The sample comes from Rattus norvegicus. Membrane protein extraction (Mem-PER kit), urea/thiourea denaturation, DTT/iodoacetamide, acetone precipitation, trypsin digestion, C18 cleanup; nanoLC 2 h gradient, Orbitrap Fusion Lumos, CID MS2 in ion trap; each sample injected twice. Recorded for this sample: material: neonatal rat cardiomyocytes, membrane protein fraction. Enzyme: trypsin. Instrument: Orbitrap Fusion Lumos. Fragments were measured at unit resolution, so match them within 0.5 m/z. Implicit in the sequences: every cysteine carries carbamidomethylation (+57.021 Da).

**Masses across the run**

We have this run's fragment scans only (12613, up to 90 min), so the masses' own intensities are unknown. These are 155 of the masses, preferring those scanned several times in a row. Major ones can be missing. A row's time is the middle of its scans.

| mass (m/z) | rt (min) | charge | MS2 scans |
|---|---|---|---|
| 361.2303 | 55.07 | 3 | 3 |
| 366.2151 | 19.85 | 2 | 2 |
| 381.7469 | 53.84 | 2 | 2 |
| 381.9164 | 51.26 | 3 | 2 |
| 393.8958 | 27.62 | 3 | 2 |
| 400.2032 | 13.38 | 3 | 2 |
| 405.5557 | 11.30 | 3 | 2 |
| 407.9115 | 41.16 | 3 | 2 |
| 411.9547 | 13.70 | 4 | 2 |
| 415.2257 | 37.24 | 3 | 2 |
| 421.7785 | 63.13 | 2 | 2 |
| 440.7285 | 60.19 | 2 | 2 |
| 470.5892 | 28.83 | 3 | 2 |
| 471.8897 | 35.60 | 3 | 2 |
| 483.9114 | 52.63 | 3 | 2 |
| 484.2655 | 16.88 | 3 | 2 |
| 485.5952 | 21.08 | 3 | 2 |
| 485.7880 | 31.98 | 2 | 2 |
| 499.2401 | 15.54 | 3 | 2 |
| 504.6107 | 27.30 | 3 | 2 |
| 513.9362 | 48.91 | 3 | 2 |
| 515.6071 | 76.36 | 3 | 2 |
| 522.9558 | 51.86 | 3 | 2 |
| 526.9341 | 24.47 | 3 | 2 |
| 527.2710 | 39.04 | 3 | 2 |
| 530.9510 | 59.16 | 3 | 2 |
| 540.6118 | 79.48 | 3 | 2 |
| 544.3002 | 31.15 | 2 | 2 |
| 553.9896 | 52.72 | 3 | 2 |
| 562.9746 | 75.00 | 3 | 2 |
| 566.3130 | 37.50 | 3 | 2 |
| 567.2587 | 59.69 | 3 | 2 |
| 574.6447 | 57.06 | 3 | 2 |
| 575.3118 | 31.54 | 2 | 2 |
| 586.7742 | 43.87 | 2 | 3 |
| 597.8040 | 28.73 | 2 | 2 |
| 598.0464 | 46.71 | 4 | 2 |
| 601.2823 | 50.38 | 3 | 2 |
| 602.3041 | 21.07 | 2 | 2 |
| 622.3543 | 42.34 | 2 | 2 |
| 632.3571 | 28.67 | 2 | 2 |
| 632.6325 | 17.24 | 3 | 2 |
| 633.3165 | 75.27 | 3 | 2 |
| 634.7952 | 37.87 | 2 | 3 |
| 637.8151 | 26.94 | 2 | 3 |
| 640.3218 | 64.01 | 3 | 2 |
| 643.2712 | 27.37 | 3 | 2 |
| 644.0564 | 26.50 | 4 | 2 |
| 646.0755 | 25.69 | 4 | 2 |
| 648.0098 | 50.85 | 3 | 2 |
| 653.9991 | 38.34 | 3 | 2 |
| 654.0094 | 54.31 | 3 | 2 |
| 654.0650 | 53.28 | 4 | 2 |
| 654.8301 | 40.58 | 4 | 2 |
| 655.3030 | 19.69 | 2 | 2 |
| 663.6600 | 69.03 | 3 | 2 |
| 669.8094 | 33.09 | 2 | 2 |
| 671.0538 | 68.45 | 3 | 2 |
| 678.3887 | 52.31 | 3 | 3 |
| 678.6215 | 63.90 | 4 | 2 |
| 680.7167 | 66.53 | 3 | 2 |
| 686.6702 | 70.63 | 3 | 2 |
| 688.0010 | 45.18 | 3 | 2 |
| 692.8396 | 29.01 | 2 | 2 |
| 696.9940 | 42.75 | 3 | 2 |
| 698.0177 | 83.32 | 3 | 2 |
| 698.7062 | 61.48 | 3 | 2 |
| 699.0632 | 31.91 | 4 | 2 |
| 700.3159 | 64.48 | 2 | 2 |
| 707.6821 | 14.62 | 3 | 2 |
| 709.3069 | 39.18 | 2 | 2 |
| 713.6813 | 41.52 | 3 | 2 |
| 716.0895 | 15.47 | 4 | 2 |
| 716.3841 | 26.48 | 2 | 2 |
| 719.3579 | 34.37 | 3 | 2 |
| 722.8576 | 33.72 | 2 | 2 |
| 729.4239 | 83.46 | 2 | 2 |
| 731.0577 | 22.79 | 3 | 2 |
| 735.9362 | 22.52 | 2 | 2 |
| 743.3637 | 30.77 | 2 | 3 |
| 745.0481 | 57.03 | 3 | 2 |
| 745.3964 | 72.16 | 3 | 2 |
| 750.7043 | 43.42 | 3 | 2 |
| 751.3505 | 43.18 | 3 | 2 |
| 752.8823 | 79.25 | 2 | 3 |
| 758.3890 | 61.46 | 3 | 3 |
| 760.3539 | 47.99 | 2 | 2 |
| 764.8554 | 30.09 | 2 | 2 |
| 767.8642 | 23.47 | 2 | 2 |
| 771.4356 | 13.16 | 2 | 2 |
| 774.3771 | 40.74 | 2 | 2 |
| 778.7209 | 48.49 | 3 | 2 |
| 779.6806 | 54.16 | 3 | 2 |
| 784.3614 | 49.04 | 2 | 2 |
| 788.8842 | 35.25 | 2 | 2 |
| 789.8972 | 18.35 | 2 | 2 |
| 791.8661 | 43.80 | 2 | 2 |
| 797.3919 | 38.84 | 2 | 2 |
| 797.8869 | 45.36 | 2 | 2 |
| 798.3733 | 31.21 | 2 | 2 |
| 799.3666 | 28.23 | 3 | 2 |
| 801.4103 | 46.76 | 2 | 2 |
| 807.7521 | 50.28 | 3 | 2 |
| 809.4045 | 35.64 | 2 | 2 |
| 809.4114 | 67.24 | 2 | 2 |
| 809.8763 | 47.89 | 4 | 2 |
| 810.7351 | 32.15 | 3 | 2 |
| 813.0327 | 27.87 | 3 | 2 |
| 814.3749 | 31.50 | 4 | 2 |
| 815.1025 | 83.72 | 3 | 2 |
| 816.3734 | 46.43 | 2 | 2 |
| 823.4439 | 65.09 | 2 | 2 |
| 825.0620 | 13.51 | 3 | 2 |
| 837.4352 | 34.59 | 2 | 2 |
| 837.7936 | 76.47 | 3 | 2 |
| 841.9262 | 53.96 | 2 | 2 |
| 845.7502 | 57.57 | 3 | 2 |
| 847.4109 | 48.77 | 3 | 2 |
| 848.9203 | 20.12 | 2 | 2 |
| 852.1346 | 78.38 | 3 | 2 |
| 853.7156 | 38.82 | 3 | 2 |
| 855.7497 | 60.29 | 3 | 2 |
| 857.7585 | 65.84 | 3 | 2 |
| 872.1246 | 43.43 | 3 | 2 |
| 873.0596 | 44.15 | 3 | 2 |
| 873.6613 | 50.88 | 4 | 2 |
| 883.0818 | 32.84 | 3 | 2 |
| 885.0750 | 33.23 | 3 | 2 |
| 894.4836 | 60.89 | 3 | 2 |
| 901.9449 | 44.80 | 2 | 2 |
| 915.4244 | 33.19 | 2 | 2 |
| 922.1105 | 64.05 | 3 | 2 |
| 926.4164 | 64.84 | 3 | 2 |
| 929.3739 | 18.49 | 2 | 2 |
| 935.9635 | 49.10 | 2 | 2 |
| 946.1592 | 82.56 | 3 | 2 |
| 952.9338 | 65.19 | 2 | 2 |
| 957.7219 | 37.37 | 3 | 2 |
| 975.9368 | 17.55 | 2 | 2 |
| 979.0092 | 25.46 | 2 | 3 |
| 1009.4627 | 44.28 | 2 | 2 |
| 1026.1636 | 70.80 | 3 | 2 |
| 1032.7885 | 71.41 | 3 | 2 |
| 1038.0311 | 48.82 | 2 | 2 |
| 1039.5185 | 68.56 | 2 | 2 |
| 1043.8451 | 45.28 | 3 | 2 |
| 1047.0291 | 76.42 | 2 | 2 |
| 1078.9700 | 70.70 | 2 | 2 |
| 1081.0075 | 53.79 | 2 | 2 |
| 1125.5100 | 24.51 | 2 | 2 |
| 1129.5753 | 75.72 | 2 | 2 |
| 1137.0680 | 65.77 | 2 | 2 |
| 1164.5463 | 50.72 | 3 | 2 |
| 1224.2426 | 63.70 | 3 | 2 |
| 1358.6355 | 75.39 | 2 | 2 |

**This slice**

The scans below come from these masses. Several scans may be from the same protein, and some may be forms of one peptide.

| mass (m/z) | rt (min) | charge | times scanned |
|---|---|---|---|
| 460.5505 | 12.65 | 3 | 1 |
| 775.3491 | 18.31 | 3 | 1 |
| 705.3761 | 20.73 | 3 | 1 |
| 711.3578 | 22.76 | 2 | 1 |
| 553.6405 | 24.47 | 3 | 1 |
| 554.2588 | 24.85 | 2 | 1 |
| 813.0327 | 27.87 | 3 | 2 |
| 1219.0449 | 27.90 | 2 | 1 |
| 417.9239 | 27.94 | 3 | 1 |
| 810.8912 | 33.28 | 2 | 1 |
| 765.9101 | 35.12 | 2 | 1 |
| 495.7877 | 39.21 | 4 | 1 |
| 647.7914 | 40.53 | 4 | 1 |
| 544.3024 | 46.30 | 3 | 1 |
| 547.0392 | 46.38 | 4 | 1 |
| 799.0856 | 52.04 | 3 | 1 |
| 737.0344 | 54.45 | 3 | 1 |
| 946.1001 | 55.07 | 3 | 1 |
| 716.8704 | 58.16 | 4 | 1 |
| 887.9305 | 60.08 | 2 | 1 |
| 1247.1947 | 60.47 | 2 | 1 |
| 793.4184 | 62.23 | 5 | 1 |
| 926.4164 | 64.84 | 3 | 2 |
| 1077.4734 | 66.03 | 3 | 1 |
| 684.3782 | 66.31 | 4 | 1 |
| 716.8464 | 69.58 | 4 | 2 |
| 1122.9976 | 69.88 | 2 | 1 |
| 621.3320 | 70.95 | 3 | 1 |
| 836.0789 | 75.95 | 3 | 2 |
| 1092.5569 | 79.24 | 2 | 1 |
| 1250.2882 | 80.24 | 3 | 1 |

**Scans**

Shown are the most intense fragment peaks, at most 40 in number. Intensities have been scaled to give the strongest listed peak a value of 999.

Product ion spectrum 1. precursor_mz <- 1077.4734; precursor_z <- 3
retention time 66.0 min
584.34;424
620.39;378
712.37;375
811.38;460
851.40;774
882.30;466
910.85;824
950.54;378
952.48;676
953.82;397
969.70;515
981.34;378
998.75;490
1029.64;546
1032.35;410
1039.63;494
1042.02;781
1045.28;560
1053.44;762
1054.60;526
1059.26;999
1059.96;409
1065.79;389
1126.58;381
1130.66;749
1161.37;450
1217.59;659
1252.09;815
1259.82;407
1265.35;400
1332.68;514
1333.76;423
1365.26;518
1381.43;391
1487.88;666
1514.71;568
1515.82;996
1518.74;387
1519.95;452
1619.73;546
Annotation:
y(4)+ 584.34
y(5)+ +Q 712.37
y(6)+ +V 811.38
y(9)+ +EYN 1217.59
y(10)+ +D 1332.68
y(11)+ +W 1518.74
y(12)+ +T 1619.73
y(19)++ 1161.37
y(24)++ 1487.88
b(10)++ 620.39
y(10)+ 13C 1333.76
Peptide: QQFVEYDKNSDGTVTWDEYNVQMYDR (90%)
Protein: Reticulocalbin-2 (Rcn2, Q62703)

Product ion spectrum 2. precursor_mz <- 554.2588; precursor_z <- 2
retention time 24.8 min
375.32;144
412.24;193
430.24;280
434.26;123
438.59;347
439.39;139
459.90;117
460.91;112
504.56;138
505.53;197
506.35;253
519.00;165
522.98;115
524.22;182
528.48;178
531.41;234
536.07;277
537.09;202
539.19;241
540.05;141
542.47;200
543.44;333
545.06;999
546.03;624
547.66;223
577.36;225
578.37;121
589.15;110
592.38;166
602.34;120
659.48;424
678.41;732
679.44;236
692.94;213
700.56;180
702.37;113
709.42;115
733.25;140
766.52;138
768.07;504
Annotation:
y(3)+ +EAR 375.32
y(4)+ +M 506.35
y(5)+ +A 577.36
y(6)+ +T 678.41
b(5)+ 430.24
b(7)+ +TA 602.34
b(5)-H2O+ 412.24
p-H2O++ 545.06
y(6)+ 13C 679.44
Peptide: GGDSITAMEAR (99%)
Protein: Neuropilin-2 (Nrp2, O35276)

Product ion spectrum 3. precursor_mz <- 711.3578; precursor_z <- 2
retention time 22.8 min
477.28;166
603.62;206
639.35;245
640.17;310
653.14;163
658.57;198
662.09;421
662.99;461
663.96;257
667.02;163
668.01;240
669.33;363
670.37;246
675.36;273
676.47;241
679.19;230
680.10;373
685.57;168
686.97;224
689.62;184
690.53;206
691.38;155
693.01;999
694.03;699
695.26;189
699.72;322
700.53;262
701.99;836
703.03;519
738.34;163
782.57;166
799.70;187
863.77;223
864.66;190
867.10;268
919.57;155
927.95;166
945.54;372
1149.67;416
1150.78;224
Annotation:
y(6)+ 669.33
y(7)+ +I 782.57
y(8)+ +Y 945.54
y(10)+ +GF 1149.67
y(11)++ +K 639.35
y(12)++ +G 668.01
b(5)+ 477.28
b(6)+ +Y 640.17
p-H2O++ 701.99
y(10)+ 13C 1150.78
Peptide: SGKGFYIYQSGSK (99%)
Protein: Trifunctional enzyme subunit alpha, mitochondrial (Hadha, Q64428)

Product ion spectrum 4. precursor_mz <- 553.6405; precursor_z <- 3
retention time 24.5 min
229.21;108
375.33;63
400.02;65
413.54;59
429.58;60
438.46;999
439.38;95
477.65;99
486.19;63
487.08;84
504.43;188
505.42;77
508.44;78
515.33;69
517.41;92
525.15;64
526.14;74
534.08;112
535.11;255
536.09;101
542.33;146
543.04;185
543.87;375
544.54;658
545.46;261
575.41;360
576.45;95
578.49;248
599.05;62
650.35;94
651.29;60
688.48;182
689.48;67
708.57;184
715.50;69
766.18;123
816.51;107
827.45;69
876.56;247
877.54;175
Annotation:
y(3)+ +VTR 375.33
y(4)+ +E 504.43
y(5)+ +A 575.41
y(6)+ +L 688.48
y(7)+ +Q 816.51
y(13)++ 766.18
b(4)+ 515.33
b(6)+ +SL 715.50
b(9)++ +QQL 543.04
b(10)++ +A 578.49
y(7)-H2O++ 400.02
b(7)-H2O++ 413.54
b(9)-H2O++ 534.08
y(4)+ 13C 505.42
y(5)+ 13C 576.45
y(6)+ 13C 689.48
Peptide: KEKESLQQLAEVTR (99%)
Protein: Glucosidase 2 subunit beta (Prkcsh, F7EM53)

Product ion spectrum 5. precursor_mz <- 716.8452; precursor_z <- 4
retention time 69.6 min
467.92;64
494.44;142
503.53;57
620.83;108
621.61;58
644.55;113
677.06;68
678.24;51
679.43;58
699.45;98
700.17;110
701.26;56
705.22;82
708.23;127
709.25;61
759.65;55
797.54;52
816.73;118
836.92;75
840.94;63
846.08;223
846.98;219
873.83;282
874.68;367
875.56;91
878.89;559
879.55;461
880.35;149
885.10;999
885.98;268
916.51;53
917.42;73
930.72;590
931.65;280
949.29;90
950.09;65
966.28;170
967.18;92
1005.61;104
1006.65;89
Annotation:
y(13)++ 816.73
y(14)++ +D 873.83
y(15)++ +L 930.72
y(15)+++ 620.83
y(16)++ +A 966.28
y(20)+++ 797.54
y(22)+++ +DF 885.10
b(9)+ 1005.61
b(8)-NH3+ 917.42
Peptide: VIDFDENTALDDTEEESFRQLHLK (90%)
Protein: Reticulocalbin-2 (Rcn2, Q62703)

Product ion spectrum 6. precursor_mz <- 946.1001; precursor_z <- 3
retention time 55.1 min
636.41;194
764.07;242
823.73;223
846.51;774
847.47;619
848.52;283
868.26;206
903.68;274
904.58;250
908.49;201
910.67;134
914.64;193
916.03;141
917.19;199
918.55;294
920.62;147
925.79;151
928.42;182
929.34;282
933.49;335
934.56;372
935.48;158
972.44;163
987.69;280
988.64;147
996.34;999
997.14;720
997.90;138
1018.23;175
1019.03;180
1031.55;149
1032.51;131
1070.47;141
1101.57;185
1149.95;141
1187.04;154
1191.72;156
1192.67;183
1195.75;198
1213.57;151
Annotation:
y(6)+ 636.41
y(8)+ +PL 846.51
y(10)+ +NA 1031.55
y(11)+ +C 1191.72
y(20)++ 1149.95
b(7)+ 933.49
b(13)++ 823.73
b(14)++ +C 903.68
b(16)++ +NA 996.34
Peptide: YYLVHQEPPENFQCNAPLGMESGR (90%)
Protein: Neuropilin-2 (Nrp2, O35276)

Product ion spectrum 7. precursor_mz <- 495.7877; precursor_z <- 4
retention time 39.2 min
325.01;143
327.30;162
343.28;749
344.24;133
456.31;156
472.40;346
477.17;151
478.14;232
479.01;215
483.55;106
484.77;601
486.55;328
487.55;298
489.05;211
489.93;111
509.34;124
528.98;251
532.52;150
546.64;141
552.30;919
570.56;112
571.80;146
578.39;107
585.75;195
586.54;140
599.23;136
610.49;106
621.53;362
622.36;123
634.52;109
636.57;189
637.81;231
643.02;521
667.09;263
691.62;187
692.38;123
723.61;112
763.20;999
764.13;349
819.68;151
Annotation:
y(3)+ +PAR 343.28
y(4)+ +I 456.31
y(10)++ 610.49
y(11)++ +L 667.09
y(12)++ +L 723.61
b(6)++ 325.01
b(13)++ 763.20
b(14)++ +I 819.68
Peptide: GKLHVLLFKEETEIPAR (99%)
Protein: Caveolae-associated protein 3 (Cavin3, Q9Z1H9)

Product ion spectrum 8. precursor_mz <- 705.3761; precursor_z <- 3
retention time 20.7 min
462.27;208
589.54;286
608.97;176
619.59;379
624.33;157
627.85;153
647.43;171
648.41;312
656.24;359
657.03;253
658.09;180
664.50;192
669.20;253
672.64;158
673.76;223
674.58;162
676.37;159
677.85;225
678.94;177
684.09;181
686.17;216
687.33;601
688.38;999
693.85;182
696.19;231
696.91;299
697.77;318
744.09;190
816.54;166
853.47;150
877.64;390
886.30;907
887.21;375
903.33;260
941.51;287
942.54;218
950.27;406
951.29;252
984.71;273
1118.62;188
Annotation:
y(7)+ 877.64
y(9)++ +HY 589.54
y(14)++ 886.30
y(15)++ +Q 950.27
b(10)++ 619.59
b(11)++ +V 669.20
b(14)++ +QLQ 853.47
b(15)++ +V 903.33
b(16)++ +Y 984.71
b(6)-H2O+ or y(16)+++ 676.37
Peptide: SKQPRPQDHYVQLQVYK (99%)
Protein: Cell surface glycoprotein MUC18 (Mcam, Q9EPF2)

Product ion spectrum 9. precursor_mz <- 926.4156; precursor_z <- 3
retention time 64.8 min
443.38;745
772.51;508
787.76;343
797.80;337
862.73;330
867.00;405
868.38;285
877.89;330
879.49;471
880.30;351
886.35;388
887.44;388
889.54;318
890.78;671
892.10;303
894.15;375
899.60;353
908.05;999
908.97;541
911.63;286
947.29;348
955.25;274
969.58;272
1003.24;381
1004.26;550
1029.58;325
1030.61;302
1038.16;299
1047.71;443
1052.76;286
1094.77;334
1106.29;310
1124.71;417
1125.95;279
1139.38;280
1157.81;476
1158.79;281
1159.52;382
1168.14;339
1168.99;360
Annotation:
y(4)+ 443.38
y(7)+ +SLE 772.51
b(16)++ 890.78
b(17)++ +L 947.29
b(21)++ 1168.14
b(19)-H2O++ 1038.16
Peptide: NPSTEEMEEESTDENGLLSLEPAQK (60%)
Protein: Cell surface glycoprotein MUC18 (Mcam, Q9EPF2), if the peptide is right

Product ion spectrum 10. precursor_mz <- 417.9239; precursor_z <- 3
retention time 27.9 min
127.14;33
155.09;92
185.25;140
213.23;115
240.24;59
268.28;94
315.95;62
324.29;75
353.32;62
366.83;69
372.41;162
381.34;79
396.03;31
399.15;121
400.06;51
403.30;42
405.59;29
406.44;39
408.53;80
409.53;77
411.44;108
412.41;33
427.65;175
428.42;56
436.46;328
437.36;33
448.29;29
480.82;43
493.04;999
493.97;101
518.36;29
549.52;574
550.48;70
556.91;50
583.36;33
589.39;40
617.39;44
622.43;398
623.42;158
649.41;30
Annotation:
y(5)++ 315.95
y(6)++ +L 372.41
y(7)++ +Q 436.46
y(8)++ +L 493.04
y(9)++ +I 549.52
y(10)+++ +P 399.15
b(2)+ +GP 155.09
b(3)+ +I 268.28
b(4)+ +L 381.34
b(6)+ +QL 622.43
a(2)+ 127.14
a(3)+ 240.24
b(6)+ 13C 623.42
Peptide: GPILQLNNVKR (95%)
Protein: Cell surface glycoprotein MUC18 (Mcam, Q9EPF2)

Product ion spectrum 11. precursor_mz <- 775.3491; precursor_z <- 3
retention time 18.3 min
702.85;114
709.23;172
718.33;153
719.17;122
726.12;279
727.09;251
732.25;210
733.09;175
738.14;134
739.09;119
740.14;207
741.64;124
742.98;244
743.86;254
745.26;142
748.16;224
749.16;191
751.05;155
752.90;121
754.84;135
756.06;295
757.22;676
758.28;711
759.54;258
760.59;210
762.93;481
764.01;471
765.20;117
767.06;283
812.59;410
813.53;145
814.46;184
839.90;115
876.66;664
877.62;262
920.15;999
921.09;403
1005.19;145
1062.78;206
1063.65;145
Annotation:
y(18)++ 732.25
y(22)++ 920.15
y(24)++ +GL 1005.19
y(25)++ +D 1062.78
y(19)++ or b(19)++ 812.59
y(21)++ or b(21)++ 876.66
Peptide: SLDGLSGACGGGGSSSSGEAGAGGGRR (60%)
Protein: BLOC-1-related complex subunit 6 (Borcs6, Q66H43), if the peptide is right

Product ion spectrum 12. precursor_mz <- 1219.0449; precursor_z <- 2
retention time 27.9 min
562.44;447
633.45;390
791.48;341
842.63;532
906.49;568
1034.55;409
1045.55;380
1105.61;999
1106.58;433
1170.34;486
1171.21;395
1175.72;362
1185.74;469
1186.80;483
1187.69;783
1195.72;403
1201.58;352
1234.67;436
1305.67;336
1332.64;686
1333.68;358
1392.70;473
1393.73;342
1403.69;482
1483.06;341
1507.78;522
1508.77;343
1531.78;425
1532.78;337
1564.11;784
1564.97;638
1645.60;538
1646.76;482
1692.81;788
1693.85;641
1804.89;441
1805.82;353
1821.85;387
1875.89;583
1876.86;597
Annotation:
y(6)+ 562.44
y(7)+ +A 633.45
y(9)+ +SA 791.48
y(10)+ +D 906.49
y(11)+ +Q 1034.55
y(12)+ +A 1105.61
y(13)+ +E 1234.67
y(14)+ +A 1305.67
y(15)+ +S 1392.70
y(16)+ +D 1507.78
y(18)+ +GQ 1692.81
y(19)+ +E 1821.85
b(11)+ 1045.55
b(14)+ +SAE 1332.64
b(15)+ +A 1403.69
b(16)+ +Q 1531.78
b(19)+ +DSA 1804.89
b(20)+ +A 1875.89
y(12)+ 13C 1106.58
b(14)+ 13C 1333.68
y(15)+ 13C 1393.73
y(16)+ 13C 1508.77
b(16)+ 13C 1532.78
y(18)+ 13C 1693.85
b(19)+ 13C 1805.82
b(20)+ 13C 1876.86
Peptide: IAAMASAEGQDSAEAQDSAASGKPSS (90%)
Protein: Large ribosomal subunit protein mL64 (Gadd45gip1, Q5XJW2)

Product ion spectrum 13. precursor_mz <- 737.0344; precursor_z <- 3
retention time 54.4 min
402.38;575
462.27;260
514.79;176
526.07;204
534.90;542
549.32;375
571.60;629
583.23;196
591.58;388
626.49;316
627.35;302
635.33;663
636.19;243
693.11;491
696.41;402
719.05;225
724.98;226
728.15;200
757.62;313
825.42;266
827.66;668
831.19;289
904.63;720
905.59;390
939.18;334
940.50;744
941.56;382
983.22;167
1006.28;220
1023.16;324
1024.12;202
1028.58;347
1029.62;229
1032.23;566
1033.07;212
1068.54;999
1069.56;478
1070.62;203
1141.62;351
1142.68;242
Annotation:
y(4)+ 462.27
y(5)+ +S 549.32
y(6)+ +F 696.41
y(7)+ +E 825.42
y(8)+ +D 940.50
y(9)+ +Q 1068.54
y(9)++ 534.90
y(10)++ +I 591.58
y(16)++ 904.63
b(4)+ 402.38
b(10)+ 1028.58
b(10)++ 514.79
b(11)+ +I 1141.62
b(11)++ 571.60
b(12)++ +Q 635.33
b(13)++ +D 693.11
b(14)++ +E 757.62
b(15)++ +F 831.19
b(17)++ +SE 939.18
b(19)++ +SV 1032.23
y(8)+ 13C 941.56
b(10)+ 13C 1029.62
y(9)+ 13C 1069.56
b(11)+ 13C 1142.68
Peptide: KSSVPTEEGLIQDEFSESVK (99%)
Protein: Leucyl-cystinyl aminopeptidase (Lnpep, P97629)

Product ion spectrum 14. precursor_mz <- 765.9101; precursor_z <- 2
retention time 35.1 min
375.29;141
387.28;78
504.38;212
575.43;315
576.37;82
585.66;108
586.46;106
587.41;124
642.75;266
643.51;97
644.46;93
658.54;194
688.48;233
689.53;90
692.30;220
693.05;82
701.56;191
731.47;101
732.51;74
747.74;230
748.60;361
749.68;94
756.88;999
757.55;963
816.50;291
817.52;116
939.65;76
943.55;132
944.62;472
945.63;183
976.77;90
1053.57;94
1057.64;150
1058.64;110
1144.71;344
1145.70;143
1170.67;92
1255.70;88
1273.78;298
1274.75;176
Relative to scan 4, this peptide measures about 128.09 Da lighter. Shared peaks include that scan's y(3)+, y(4)+, y(5)+, y(6)+ and y(7)+. Moved by the same mass: that scan's b(4)+ to 387.28 (b(3)+ here), b(6)+ to 587.41 (b(5)+ here).
Annotation:
y(3)+ +VTR 375.29
y(4)+ +E 504.38
y(5)+ +A 575.43
y(6)+ +L 688.48
y(7)+ +Q 816.50
y(8)+ +Q 944.62
y(9)+ +L 1057.64
y(10)+ +S 1144.71
y(11)+ +E 1273.78
y(12)++ +K 701.56
b(3)+ +EKE 387.28
b(5)+ +SL 587.41
b(11)+ 1255.70
b(8)-NH3+ 939.65
p-H2O++ 756.88
y(5)+ 13C 576.37
y(6)+ 13C 689.53
y(7)+ 13C 817.52
y(8)+ 13C 945.63
y(9)+ 13C 1058.64
y(10)+ 13C 1145.70
y(11)+ 13C 1274.75
Peptide: EKESLQQLAEVTR (99%)
Protein: Glucosidase 2 subunit beta (Prkcsh, F7EM53)

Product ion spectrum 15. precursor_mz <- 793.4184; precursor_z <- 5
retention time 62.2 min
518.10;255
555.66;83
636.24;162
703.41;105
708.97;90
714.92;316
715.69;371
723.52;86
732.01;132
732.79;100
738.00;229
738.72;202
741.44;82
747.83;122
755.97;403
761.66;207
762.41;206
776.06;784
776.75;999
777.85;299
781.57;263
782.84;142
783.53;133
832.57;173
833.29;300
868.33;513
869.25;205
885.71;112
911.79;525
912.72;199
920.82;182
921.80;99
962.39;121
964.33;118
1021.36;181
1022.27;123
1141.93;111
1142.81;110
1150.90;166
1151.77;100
Annotation:
y(14)++ 776.06
y(15)++ +L 832.57
y(16)++ +A 868.33
y(17)++ +S 911.79
y(18)++ +T 962.39
y(22)+++ 781.57
b(17)++ 964.33
b(19)+++ +NT 714.92
b(21)++ +SA 1150.90
b(18)++ or y(28)-H2O+++ 1021.36
Peptide: VLKEVESVTPEHCIFASNTSALPINQIAAVSQRPEK (90%)
Protein: Trifunctional enzyme subunit alpha, mitochondrial (Hadha, Q64428)

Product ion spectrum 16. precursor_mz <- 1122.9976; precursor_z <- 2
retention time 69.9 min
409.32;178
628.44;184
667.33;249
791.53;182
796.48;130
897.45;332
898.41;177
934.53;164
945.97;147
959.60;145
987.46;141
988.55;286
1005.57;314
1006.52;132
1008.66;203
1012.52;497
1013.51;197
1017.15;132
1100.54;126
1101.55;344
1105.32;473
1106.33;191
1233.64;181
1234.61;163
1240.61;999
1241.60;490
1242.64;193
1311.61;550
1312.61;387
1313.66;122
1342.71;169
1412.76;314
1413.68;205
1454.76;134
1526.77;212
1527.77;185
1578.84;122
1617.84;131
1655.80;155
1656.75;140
Annotation:
y(3)+ +SFR 409.32
y(5)+ +EE 667.33
y(6)+ +E 796.48
y(7)+ +T 897.45
y(8)+ +D 1012.52
y(10)+ +LD 1240.61
y(11)+ +A 1311.61
y(12)+ +T 1412.76
y(13)+ +N 1526.77
y(14)+ +E 1655.80
y(16)++ +FD 959.60
y(17)++ +D 1017.15
b(8)+ 934.53
b(9)+ +A 1005.57
b(11)+ +LD 1233.64
b(14)+ +DTE 1578.84
b(9)-H2O+ 987.46
b(9)-NH3+ 988.55
b(10)-H2O+ 1100.54
b(10)-NH3+ 1101.55
y(7)+ 13C 898.41
b(9)+ 13C 1006.52
y(8)+ 13C 1013.51
b(11)+ 13C 1234.61
y(10)+ 13C 1241.60
y(11)+ 13C 1312.61
y(12)+ 13C 1413.68
y(13)+ 13C 1527.77
y(14)+ 13C 1656.75
Peptide: VIDFDENTALDDTEEESFR (99%)
Protein: Reticulocalbin-2 (Rcn2, Q62703)

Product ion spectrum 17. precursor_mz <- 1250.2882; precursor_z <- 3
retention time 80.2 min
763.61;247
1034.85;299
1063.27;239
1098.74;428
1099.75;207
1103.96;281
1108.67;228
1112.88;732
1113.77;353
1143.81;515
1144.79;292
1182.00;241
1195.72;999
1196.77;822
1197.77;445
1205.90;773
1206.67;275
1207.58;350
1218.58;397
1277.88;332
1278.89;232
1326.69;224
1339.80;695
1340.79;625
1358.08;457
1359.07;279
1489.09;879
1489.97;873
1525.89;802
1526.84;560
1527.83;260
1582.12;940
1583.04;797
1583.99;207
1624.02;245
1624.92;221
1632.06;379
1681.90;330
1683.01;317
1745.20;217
Annotation:
y(9)+ 1098.74
y(10)+ +P 1195.72
y(12)+ +SG 1339.80
y(13)+ +W 1525.89
y(13)++ 763.61
y(14)+ +V 1624.92
y(15)+ +G 1681.90
y(27)++ 1489.09
y(29)++ +GE 1582.12
b(19)++ 1034.85
b(20)++ +G 1063.27
b(21)++ +V 1112.88
b(22)++ +W 1205.90
b(24)++ +SG 1277.88
b(30)++ 1624.02
b(21)-H2O++ or b(21)-NH3++ 1103.96
y(32)++ or b(32)++ 1745.20
y(9)+ 13C 1099.75
y(10)+ 13C 1196.77
y(12)+ 13C 1340.79
y(13)+ 13C 1526.84
y(15)+ 13C 1683.01
Peptide: LFNLVGEPSIHCTSIDGQVGVWSGPPPQCIELNK (90%)
Protein: Complement component receptor 1-like protein (Cr1l, Q63135)

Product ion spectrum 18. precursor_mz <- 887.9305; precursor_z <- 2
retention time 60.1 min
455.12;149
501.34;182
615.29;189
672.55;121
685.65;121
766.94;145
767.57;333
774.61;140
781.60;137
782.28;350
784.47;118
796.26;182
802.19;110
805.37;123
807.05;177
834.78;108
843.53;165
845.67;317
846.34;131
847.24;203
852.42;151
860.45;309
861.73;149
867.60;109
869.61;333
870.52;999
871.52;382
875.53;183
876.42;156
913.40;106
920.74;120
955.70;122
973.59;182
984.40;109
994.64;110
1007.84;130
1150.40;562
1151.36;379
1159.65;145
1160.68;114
Annotation:
y(4)+ 501.34
y(5)+ +N 615.29
y(8)+ +SSA 860.45
y(9)+ +I 973.59
y(10)+ +W 1159.65
b(6)-H2O+ 784.47
Peptide: WLQSTWISSANPNDR (90%)
Protein: Neuropilin-2 (Nrp2, O35276)

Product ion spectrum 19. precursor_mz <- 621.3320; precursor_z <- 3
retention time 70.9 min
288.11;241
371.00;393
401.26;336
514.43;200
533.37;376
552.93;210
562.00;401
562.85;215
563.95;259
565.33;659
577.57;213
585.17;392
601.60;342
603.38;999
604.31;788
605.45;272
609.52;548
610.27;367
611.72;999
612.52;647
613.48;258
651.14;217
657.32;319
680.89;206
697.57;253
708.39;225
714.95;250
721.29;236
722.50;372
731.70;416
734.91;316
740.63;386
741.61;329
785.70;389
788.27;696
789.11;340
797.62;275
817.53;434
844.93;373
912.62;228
Annotation:
y(2)+ +LR 288.11
y(3)+ +I 401.26
y(4)+ +L 514.43
y(6)+ +PE 740.63
y(6)++ 371.00
y(7)+ +G 797.62
y(8)+ +N[+0.9840] 912.62
b(9)++ 533.37
b(10)++ +G 562.00
b(11)++ +P 610.27
b(13)++ +EL 731.70
b(14)++ +I 788.27
b(15)++ +L 844.93
b(10)-H2O++ 552.93
Peptide: QLHIPTMEN[+0.9840]GPELILR (98%)
Protein: Branched-chain-amino-acid aminotransferase, mitochondrial (Bcat2, O35854)

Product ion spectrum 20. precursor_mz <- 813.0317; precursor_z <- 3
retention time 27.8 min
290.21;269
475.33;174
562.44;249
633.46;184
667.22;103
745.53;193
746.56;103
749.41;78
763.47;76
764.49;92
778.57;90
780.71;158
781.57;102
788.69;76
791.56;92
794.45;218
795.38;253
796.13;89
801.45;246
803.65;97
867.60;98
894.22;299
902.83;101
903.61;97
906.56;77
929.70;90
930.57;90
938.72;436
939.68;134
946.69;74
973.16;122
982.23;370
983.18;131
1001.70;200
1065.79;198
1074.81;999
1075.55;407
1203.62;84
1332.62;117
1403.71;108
Same neutral mass as scan 12, at another charge and at about the same time. Shared peaks include that scan's b(14)+, b(15)+, y(6)+, y(7)+, y(9)+ and y(10)+.
Annotation:
y(3)+ +PSS 290.21
y(5)+ +GK 475.33
y(6)+ +S 562.44
y(7)+ +A 633.46
y(9)+ +SA 791.56
y(10)+ +D 906.56
b(13)+ 1203.62
b(14)+ +E 1332.62
b(14)++ 667.22
b(15)+ +A 1403.71
b(18)++ +QDS 867.60
b(20)++ +AA 938.72
b(21)++ +S 982.23
b(23)++ +GK 1074.81
b(19)-H2O++ 894.22
b(20)-H2O++ 929.70
b(21)-H2O++ 973.16
b(22)-H2O++ 1001.70
b(23)-H2O++ 1065.79
b(8)+ or y(16)-H2O++ 745.53
Peptide: IAAMASAEGQDSAEAQDSAASGKPSS (90%)
Protein: Large ribosomal subunit protein mL64 (Gadd45gip1, Q5XJW2)

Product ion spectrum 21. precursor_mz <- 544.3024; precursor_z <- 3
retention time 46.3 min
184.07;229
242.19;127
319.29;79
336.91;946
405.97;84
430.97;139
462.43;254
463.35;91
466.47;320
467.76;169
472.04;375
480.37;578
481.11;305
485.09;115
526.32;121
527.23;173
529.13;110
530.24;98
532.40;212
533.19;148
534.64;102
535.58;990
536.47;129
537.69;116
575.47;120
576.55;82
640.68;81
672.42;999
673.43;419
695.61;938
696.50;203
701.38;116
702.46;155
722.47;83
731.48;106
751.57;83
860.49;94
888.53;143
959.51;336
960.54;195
Annotation:
y(4)+ 462.43
y(5)+ +L 575.47
y(6)+ +P 672.42
y(6)++ 336.91
y(13)++ 695.61
b(2)+ +LQ 242.19
b(8)+ 860.49
b(8)++ 430.97
b(9)+ +V 959.51
b(9)++ 480.37
b(10)++ +P 529.13
y(4)+ 13C 463.35
y(6)+ 13C 673.43
b(9)+ 13C 960.54
Peptide: LQGGKDFNVPLSISR (90%)
Protein: PDZ and LIM domain protein 7 (Pdlim7, Q9Z1Z9)

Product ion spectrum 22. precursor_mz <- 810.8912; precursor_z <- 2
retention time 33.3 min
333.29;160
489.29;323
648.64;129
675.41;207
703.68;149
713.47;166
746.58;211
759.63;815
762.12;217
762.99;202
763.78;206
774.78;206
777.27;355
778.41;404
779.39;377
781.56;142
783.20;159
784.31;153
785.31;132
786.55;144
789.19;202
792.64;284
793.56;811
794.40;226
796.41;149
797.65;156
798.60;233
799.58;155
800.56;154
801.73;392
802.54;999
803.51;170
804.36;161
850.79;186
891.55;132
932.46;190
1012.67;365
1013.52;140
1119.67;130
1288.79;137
Annotation:
y(3)+ +ASR 333.29
y(5)+ +GV 489.29
y(7)+ +SV 675.41
b(7)+ 746.58
b(13)+ 1288.79
p-H2O++ 801.73
Peptide: TLSGEEEAESVGVASR (90%)
Protein: BLOC-1-related complex subunit 6 (Borcs6, Q66H43)

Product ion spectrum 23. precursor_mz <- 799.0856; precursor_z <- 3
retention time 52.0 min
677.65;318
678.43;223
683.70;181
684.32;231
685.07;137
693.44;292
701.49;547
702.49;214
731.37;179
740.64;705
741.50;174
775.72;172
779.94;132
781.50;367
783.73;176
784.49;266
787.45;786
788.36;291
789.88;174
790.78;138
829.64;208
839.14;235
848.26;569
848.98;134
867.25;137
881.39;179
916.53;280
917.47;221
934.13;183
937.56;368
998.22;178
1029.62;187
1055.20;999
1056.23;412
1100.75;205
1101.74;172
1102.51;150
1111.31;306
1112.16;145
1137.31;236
Annotation:
y(7)+ 829.64
y(8)+ +S 916.53
y(9)+ +L 1029.62
y(10)+ +A 1100.75
b(15)++ 740.64
b(19)++ 934.13
b(20)++ +Q 998.22
b(22)++ +LL 1111.31
b(8)-NH3+ 781.50
y(6)+ or b(7)+ 701.49
b(17)-H2O++ or y(16)-H2O++ 839.14
y(16)++ or b(17)++ 848.26
y(10)+ 13C 1101.74
Peptide: TARPFGAPPPTDSALSQN[+0.9840]GQLLR (85%)
Protein: PDZ and LIM domain protein 7 (Pdlim7, Q9Z1Z9)

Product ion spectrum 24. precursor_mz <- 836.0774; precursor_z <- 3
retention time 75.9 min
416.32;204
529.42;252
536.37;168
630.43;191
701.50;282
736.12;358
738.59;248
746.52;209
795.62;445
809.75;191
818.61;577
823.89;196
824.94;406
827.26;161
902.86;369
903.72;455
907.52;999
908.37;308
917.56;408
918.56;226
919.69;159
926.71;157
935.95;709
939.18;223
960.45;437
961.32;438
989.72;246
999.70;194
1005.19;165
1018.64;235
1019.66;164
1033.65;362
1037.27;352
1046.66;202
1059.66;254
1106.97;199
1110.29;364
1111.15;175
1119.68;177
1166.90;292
Annotation:
y(3)+ +QLR 416.32
y(4)+ +L 529.42
y(5)+ +T 630.43
y(6)+ +A 701.50
y(8)+ +SE 917.56
b(9)++ 536.37
b(15)++ 903.72
b(16)++ +A 939.18
b(17)++ +T 989.72
b(19)++ +LQ 1110.29
b(20)++ +L 1166.90
b(8)-NH3+ 907.52
b(18)-H2O++ 1037.27
b(13)++ or b(7)+ 795.62
b(8)-NH3+ 13C 908.37
y(8)+ 13C 918.56
Peptide: THLSEVQEFFENQSEATLQLR (90%)
Protein: Leucyl-cystinyl aminopeptidase (Lnpep, P97629)

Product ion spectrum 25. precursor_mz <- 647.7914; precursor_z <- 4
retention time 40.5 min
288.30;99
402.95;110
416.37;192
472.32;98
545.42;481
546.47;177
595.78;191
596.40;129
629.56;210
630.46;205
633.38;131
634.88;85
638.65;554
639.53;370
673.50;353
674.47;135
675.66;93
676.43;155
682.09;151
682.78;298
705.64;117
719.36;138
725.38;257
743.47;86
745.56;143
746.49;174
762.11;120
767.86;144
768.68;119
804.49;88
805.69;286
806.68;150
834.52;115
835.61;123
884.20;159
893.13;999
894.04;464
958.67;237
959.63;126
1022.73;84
Annotation:
y(2)+ +LR 288.30
y(3)+ +Q 416.37
y(4)+ +E 545.42
y(5)+ +Q 673.50
y(6)+ +M 804.49
y(6)++ 402.95
b(15)++ 835.61
b(16)++ +D 893.13
b(17)++ +M 958.67
b(18)++ +Q 1022.73
b(19)+++ +E 725.38
b(21)+++ +QL 805.69
b(16)-H2O++ 884.20
y(4)+ 13C 546.47
y(5)+ 13C 674.47
Peptide: LMKDNKDTFGEMSDGDMQEQLR (99%)
Protein: Matrix remodeling associated 7 (Mxra7, A0A8I6GB26)

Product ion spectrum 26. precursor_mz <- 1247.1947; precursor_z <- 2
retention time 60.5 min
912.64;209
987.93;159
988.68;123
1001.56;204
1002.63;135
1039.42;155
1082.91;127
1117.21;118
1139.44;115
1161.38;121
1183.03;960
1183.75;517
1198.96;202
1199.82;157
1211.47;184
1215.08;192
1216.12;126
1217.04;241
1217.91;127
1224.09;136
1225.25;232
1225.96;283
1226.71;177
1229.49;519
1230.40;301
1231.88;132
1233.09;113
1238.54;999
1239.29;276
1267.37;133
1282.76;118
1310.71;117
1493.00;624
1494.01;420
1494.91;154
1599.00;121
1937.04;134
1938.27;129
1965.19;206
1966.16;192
Annotation:
y(9)+ 912.64
y(12)+ +ATV 1183.75
y(13)+ +V 1282.76
y(15)+ +PL 1493.00
y(21)++ 1039.42
y(22)++ +S 1082.91
y(23)++ +L 1139.44
y(24)++ +S 1183.03
b(10)+ 1001.56
b(13)+ +PLV 1310.71
b(20)+ 1965.19
p-H2O++ 1238.54
b(10)+ 13C 1002.63
y(15)+ 13C 1494.01
b(20)+ 13C 1966.16
Peptide: ESLSGQAATRPLVATVGLNVPASVR (90%)
Protein: Cytochrome b-c1 complex subunit Rieske, mitochondrial (Uqcrfs1, P20788)

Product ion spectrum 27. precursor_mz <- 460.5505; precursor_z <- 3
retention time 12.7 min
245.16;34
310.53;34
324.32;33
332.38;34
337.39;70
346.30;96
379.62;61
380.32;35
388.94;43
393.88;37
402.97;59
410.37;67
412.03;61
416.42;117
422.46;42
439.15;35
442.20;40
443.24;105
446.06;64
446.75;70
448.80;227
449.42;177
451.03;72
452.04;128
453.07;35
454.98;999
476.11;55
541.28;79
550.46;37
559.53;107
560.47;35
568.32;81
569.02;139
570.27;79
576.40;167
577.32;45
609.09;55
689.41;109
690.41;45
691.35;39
Annotation:
y(5)+ 576.40
y(6)+ +L 689.41
y(10)++ 568.32
b(6)++ 346.30
b(10)++ 569.02
p-H2O+++ 454.98
y(5)+ 13C 577.32
y(6)+ 13C 690.41
Peptide: DEHHTALSNMPK (99%)
Protein: Leucyl-cystinyl aminopeptidase (Lnpep, P97629)

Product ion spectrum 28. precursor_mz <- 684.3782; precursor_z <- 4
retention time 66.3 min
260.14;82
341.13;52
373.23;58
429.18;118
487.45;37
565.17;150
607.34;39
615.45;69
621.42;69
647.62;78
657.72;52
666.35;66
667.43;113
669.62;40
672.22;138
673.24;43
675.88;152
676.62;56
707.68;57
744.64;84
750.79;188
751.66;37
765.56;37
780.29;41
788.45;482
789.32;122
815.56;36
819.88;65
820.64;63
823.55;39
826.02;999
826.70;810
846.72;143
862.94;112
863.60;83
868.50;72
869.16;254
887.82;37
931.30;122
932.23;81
Annotation:
y(5)+ 487.45
y(8)+ +SAV 744.64
y(9)+ +A 815.56
y(17)++ 846.72
y(22)+++ 750.79
y(23)+++ +L 788.45
b(3)+ +MQL 373.23
b(5)+ +LE 615.45
b(25)+++ 863.60
b(7)-H2O+ 823.55
b(2)+ or y(2)+ 260.14
y(24)+++ or b(24)+++ 826.02
Peptide: MQLLEIITTDKTSKDTTASAVAVGLK (99%)
Protein: Trifunctional enzyme subunit alpha, mitochondrial (Hadha, Q64428)

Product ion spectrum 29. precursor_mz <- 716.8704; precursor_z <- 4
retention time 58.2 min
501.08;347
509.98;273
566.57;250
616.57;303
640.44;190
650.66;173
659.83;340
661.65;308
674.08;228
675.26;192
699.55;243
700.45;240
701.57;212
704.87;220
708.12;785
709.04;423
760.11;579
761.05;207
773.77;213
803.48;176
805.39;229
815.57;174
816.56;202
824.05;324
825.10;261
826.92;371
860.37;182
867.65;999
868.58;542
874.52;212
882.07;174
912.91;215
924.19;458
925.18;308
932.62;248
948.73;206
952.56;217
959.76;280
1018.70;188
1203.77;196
Annotation:
y(10)++ 659.83
y(12)++ +VT 760.11
y(13)++ +Q 824.05
y(14)++ +S 867.65
y(15)++ +L 924.19
y(15)+++ 616.57
y(16)++ +A 959.76
b(11)+ 1018.70
b(11)++ 509.98
b(12)++ +L 566.57
b(14)++ +SQ 674.08
b(16)++ +VT 773.77
b(19)++ +PHD 948.73
b(9)-H2O+ 816.56
b(18)-H2O++ 882.07
Peptide: LSLHGPGATLALSQVTPHDDRMFLCK (90%)
Protein: Cell surface glycoprotein MUC18 (Mcam, Q9EPF2)

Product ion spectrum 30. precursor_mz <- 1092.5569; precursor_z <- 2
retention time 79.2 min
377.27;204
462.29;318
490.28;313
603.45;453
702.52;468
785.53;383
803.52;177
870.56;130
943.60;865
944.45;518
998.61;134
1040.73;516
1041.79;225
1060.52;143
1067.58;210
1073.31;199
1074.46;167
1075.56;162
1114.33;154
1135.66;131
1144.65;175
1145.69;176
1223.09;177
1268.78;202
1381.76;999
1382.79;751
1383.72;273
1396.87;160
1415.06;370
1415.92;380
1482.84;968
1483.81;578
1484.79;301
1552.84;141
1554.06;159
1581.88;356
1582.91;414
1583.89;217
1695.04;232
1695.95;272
Annotation:
y(7)+ 870.56
y(9)+ +GI 1040.73
y(12)+ +PED 1381.76
y(13)+ +T 1482.84
y(14)+ +V 1581.88
y(15)+ +I 1695.04
b(4)+ 377.27
b(5)+ +I 490.28
b(6)+ +I 603.45
b(7)+ +V 702.52
b(8)+ +T 803.52
b(11)+ +PED 1144.65
b(8)-H2O+ 785.53
y(9)+ 13C 1041.79
y(12)+ 13C 1382.79
y(13)+ 13C 1483.81
y(14)+ 13C 1582.91
y(15)+ 13C 1695.95
Peptide: [-17.0265]-QGAHIIVTPEDGIYGVQFTR (90%)
Protein: Pantetheinase (Vnn1, F7FPD6)

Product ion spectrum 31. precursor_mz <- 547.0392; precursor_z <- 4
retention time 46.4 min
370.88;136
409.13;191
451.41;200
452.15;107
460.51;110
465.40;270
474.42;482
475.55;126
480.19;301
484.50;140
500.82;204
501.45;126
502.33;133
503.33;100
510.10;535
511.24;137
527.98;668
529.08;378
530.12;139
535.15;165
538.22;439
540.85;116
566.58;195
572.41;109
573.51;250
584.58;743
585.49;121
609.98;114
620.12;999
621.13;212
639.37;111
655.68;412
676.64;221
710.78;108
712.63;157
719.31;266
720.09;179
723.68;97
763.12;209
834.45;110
Compared with scan 29, the neutral mass is about 679.32 Da lighter. The peaks in common include scan 29's b(11)++ and b(12)++. Moved by the same mass, divided by the ion's charge: that scan's y(15)++ to 584.58 (y(10)++ here), y(16)++ to 620.12 (y(11)++ here).
Annotation:
y(5)+ 639.37
y(6)++ +T 370.88
y(10)++ 584.58
y(11)++ +A 620.12
y(12)++ +L 676.64
b(9)+ 834.45
b(10)++ +L 474.42
b(11)++ +A 510.10
b(12)++ +L 566.58
b(13)++ +S 609.98
b(15)++ +QV 723.68
b(4)+ or y(12)+++ 451.41
y(15)+++ or y(9)++ 527.98
Peptide: LSLHGPGATLALSQVTPHDDR (90%)
Protein: Cell surface glycoprotein MUC18 (Mcam, Q9EPF2)

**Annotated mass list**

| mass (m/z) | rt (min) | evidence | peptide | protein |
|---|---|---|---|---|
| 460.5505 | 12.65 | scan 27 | DEHHTALSNMPK | Lnpep |
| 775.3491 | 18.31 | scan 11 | SLDGLSGACGGGGSSSSGEAGAGGGRR (uncertain) | Borcs6, if the peptide is right |
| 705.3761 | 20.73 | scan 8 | SKQPRPQDHYVQLQVYK | Mcam |
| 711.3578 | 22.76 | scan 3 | SGKGFYIYQSGSK | Hadha |
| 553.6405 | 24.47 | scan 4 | KEKESLQQLAEVTR | Prkcsh |
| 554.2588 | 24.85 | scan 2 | GGDSITAMEAR | Nrp2 |
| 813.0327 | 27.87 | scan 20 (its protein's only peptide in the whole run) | IAAMASAEGQDSAEAQDSAASGKPSS | Gadd45gip1 (rests on one peptide) |
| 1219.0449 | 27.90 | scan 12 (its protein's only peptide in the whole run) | IAAMASAEGQDSAEAQDSAASGKPSS | Gadd45gip1 (rests on one peptide) |
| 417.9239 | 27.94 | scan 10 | GPILQLNNVKR | Mcam |
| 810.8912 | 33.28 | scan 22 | TLSGEEEAESVGVASR | Borcs6 |
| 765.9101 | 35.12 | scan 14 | EKESLQQLAEVTR | Prkcsh |
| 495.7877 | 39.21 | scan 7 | GKLHVLLFKEETEIPAR | Cavin3 |
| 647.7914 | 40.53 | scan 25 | LMKDNKDTFGEMSDGDMQEQLR | Mxra7 |
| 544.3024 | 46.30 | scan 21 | LQGGKDFNVPLSISR | Pdlim7 |
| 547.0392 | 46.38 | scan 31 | LSLHGPGATLALSQVTPHDDR | Mcam |
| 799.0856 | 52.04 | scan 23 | TARPFGAPPPTDSALSQN[+0.9840]GQLLR | Pdlim7 |
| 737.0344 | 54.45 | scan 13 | KSSVPTEEGLIQDEFSESVK | Lnpep |
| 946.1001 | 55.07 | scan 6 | YYLVHQEPPENFQCNAPLGMESGR | Nrp2 |
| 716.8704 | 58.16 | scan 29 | LSLHGPGATLALSQVTPHDDRMFLCK | Mcam |
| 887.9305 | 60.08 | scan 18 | WLQSTWISSANPNDR | Nrp2 |
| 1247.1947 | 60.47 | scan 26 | ESLSGQAATRPLVATVGLNVPASVR | Uqcrfs1 |
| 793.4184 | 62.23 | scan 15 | VLKEVESVTPEHCIFASNTSALPINQIAAVSQRPEK | Hadha |
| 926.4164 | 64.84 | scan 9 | NPSTEEMEEESTDENGLLSLEPAQK (uncertain) | Mcam, if the peptide is right |
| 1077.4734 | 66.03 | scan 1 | QQFVEYDKNSDGTVTWDEYNVQMYDR | Rcn2 |
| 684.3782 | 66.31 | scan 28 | MQLLEIITTDKTSKDTTASAVAVGLK | Hadha |
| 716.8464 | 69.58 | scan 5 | VIDFDENTALDDTEEESFRQLHLK | Rcn2 |
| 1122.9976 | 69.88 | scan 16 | VIDFDENTALDDTEEESFR | Rcn2 |
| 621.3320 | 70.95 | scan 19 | QLHIPTMEN[+0.9840]GPELILR | Bcat2 |
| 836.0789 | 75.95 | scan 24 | THLSEVQEFFENQSEATLQLR | Lnpep |
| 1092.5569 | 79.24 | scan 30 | [-17.0265]-QGAHIIVTPEDGIYGVQFTR | Vnn1 |
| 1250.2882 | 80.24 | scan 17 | LFNLVGEPSIHCTSIDGQVGVWSGPPPQCIELNK | Cr1l |

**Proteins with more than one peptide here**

- Scans 1, 5 and 16: 3 peptides of Reticulocalbin-2 (Rcn2, Q62703). These scans cover residues 107-156 of its 320 residues.
- Scans 2, 6 and 18: 3 peptides of Neuropilin-2 (Nrp2, O35276). These scans cover residues 264-287, 508-518 and 664-678 of its 925 residues.
- Scans 3, 15 and 28: 3 peptides of Trifunctional enzyme subunit alpha, mitochondrial (Hadha, Q64428). These scans cover residues 458-493, 506-531 and 632-644 of its 763 residues.
- Scans 4 and 14: 2 peptides of Glucosidase 2 subunit beta (Prkcsh, F7EM53). These scans cover residues 121-134 of its 525 residues.
- Scans 8, 10, 29 and 31: 4 peptides of Cell surface glycoprotein MUC18 (Mcam, Q9EPF2). These scans cover residues 94-136 and 391-401 of its 648 residues. Scan 9 may belong here too.
- Scans 13, 24 and 27: 3 peptides of Leucyl-cystinyl aminopeptidase (Lnpep, P97629). These scans cover residues 322-353 and 978-998 of its 1025 residues.
- Scans 21 and 23: 2 peptides of PDZ and LIM domain protein 7 (Pdlim7, Q9Z1Z9). These scans cover residues 18-32 and 115-137 of its 457 residues.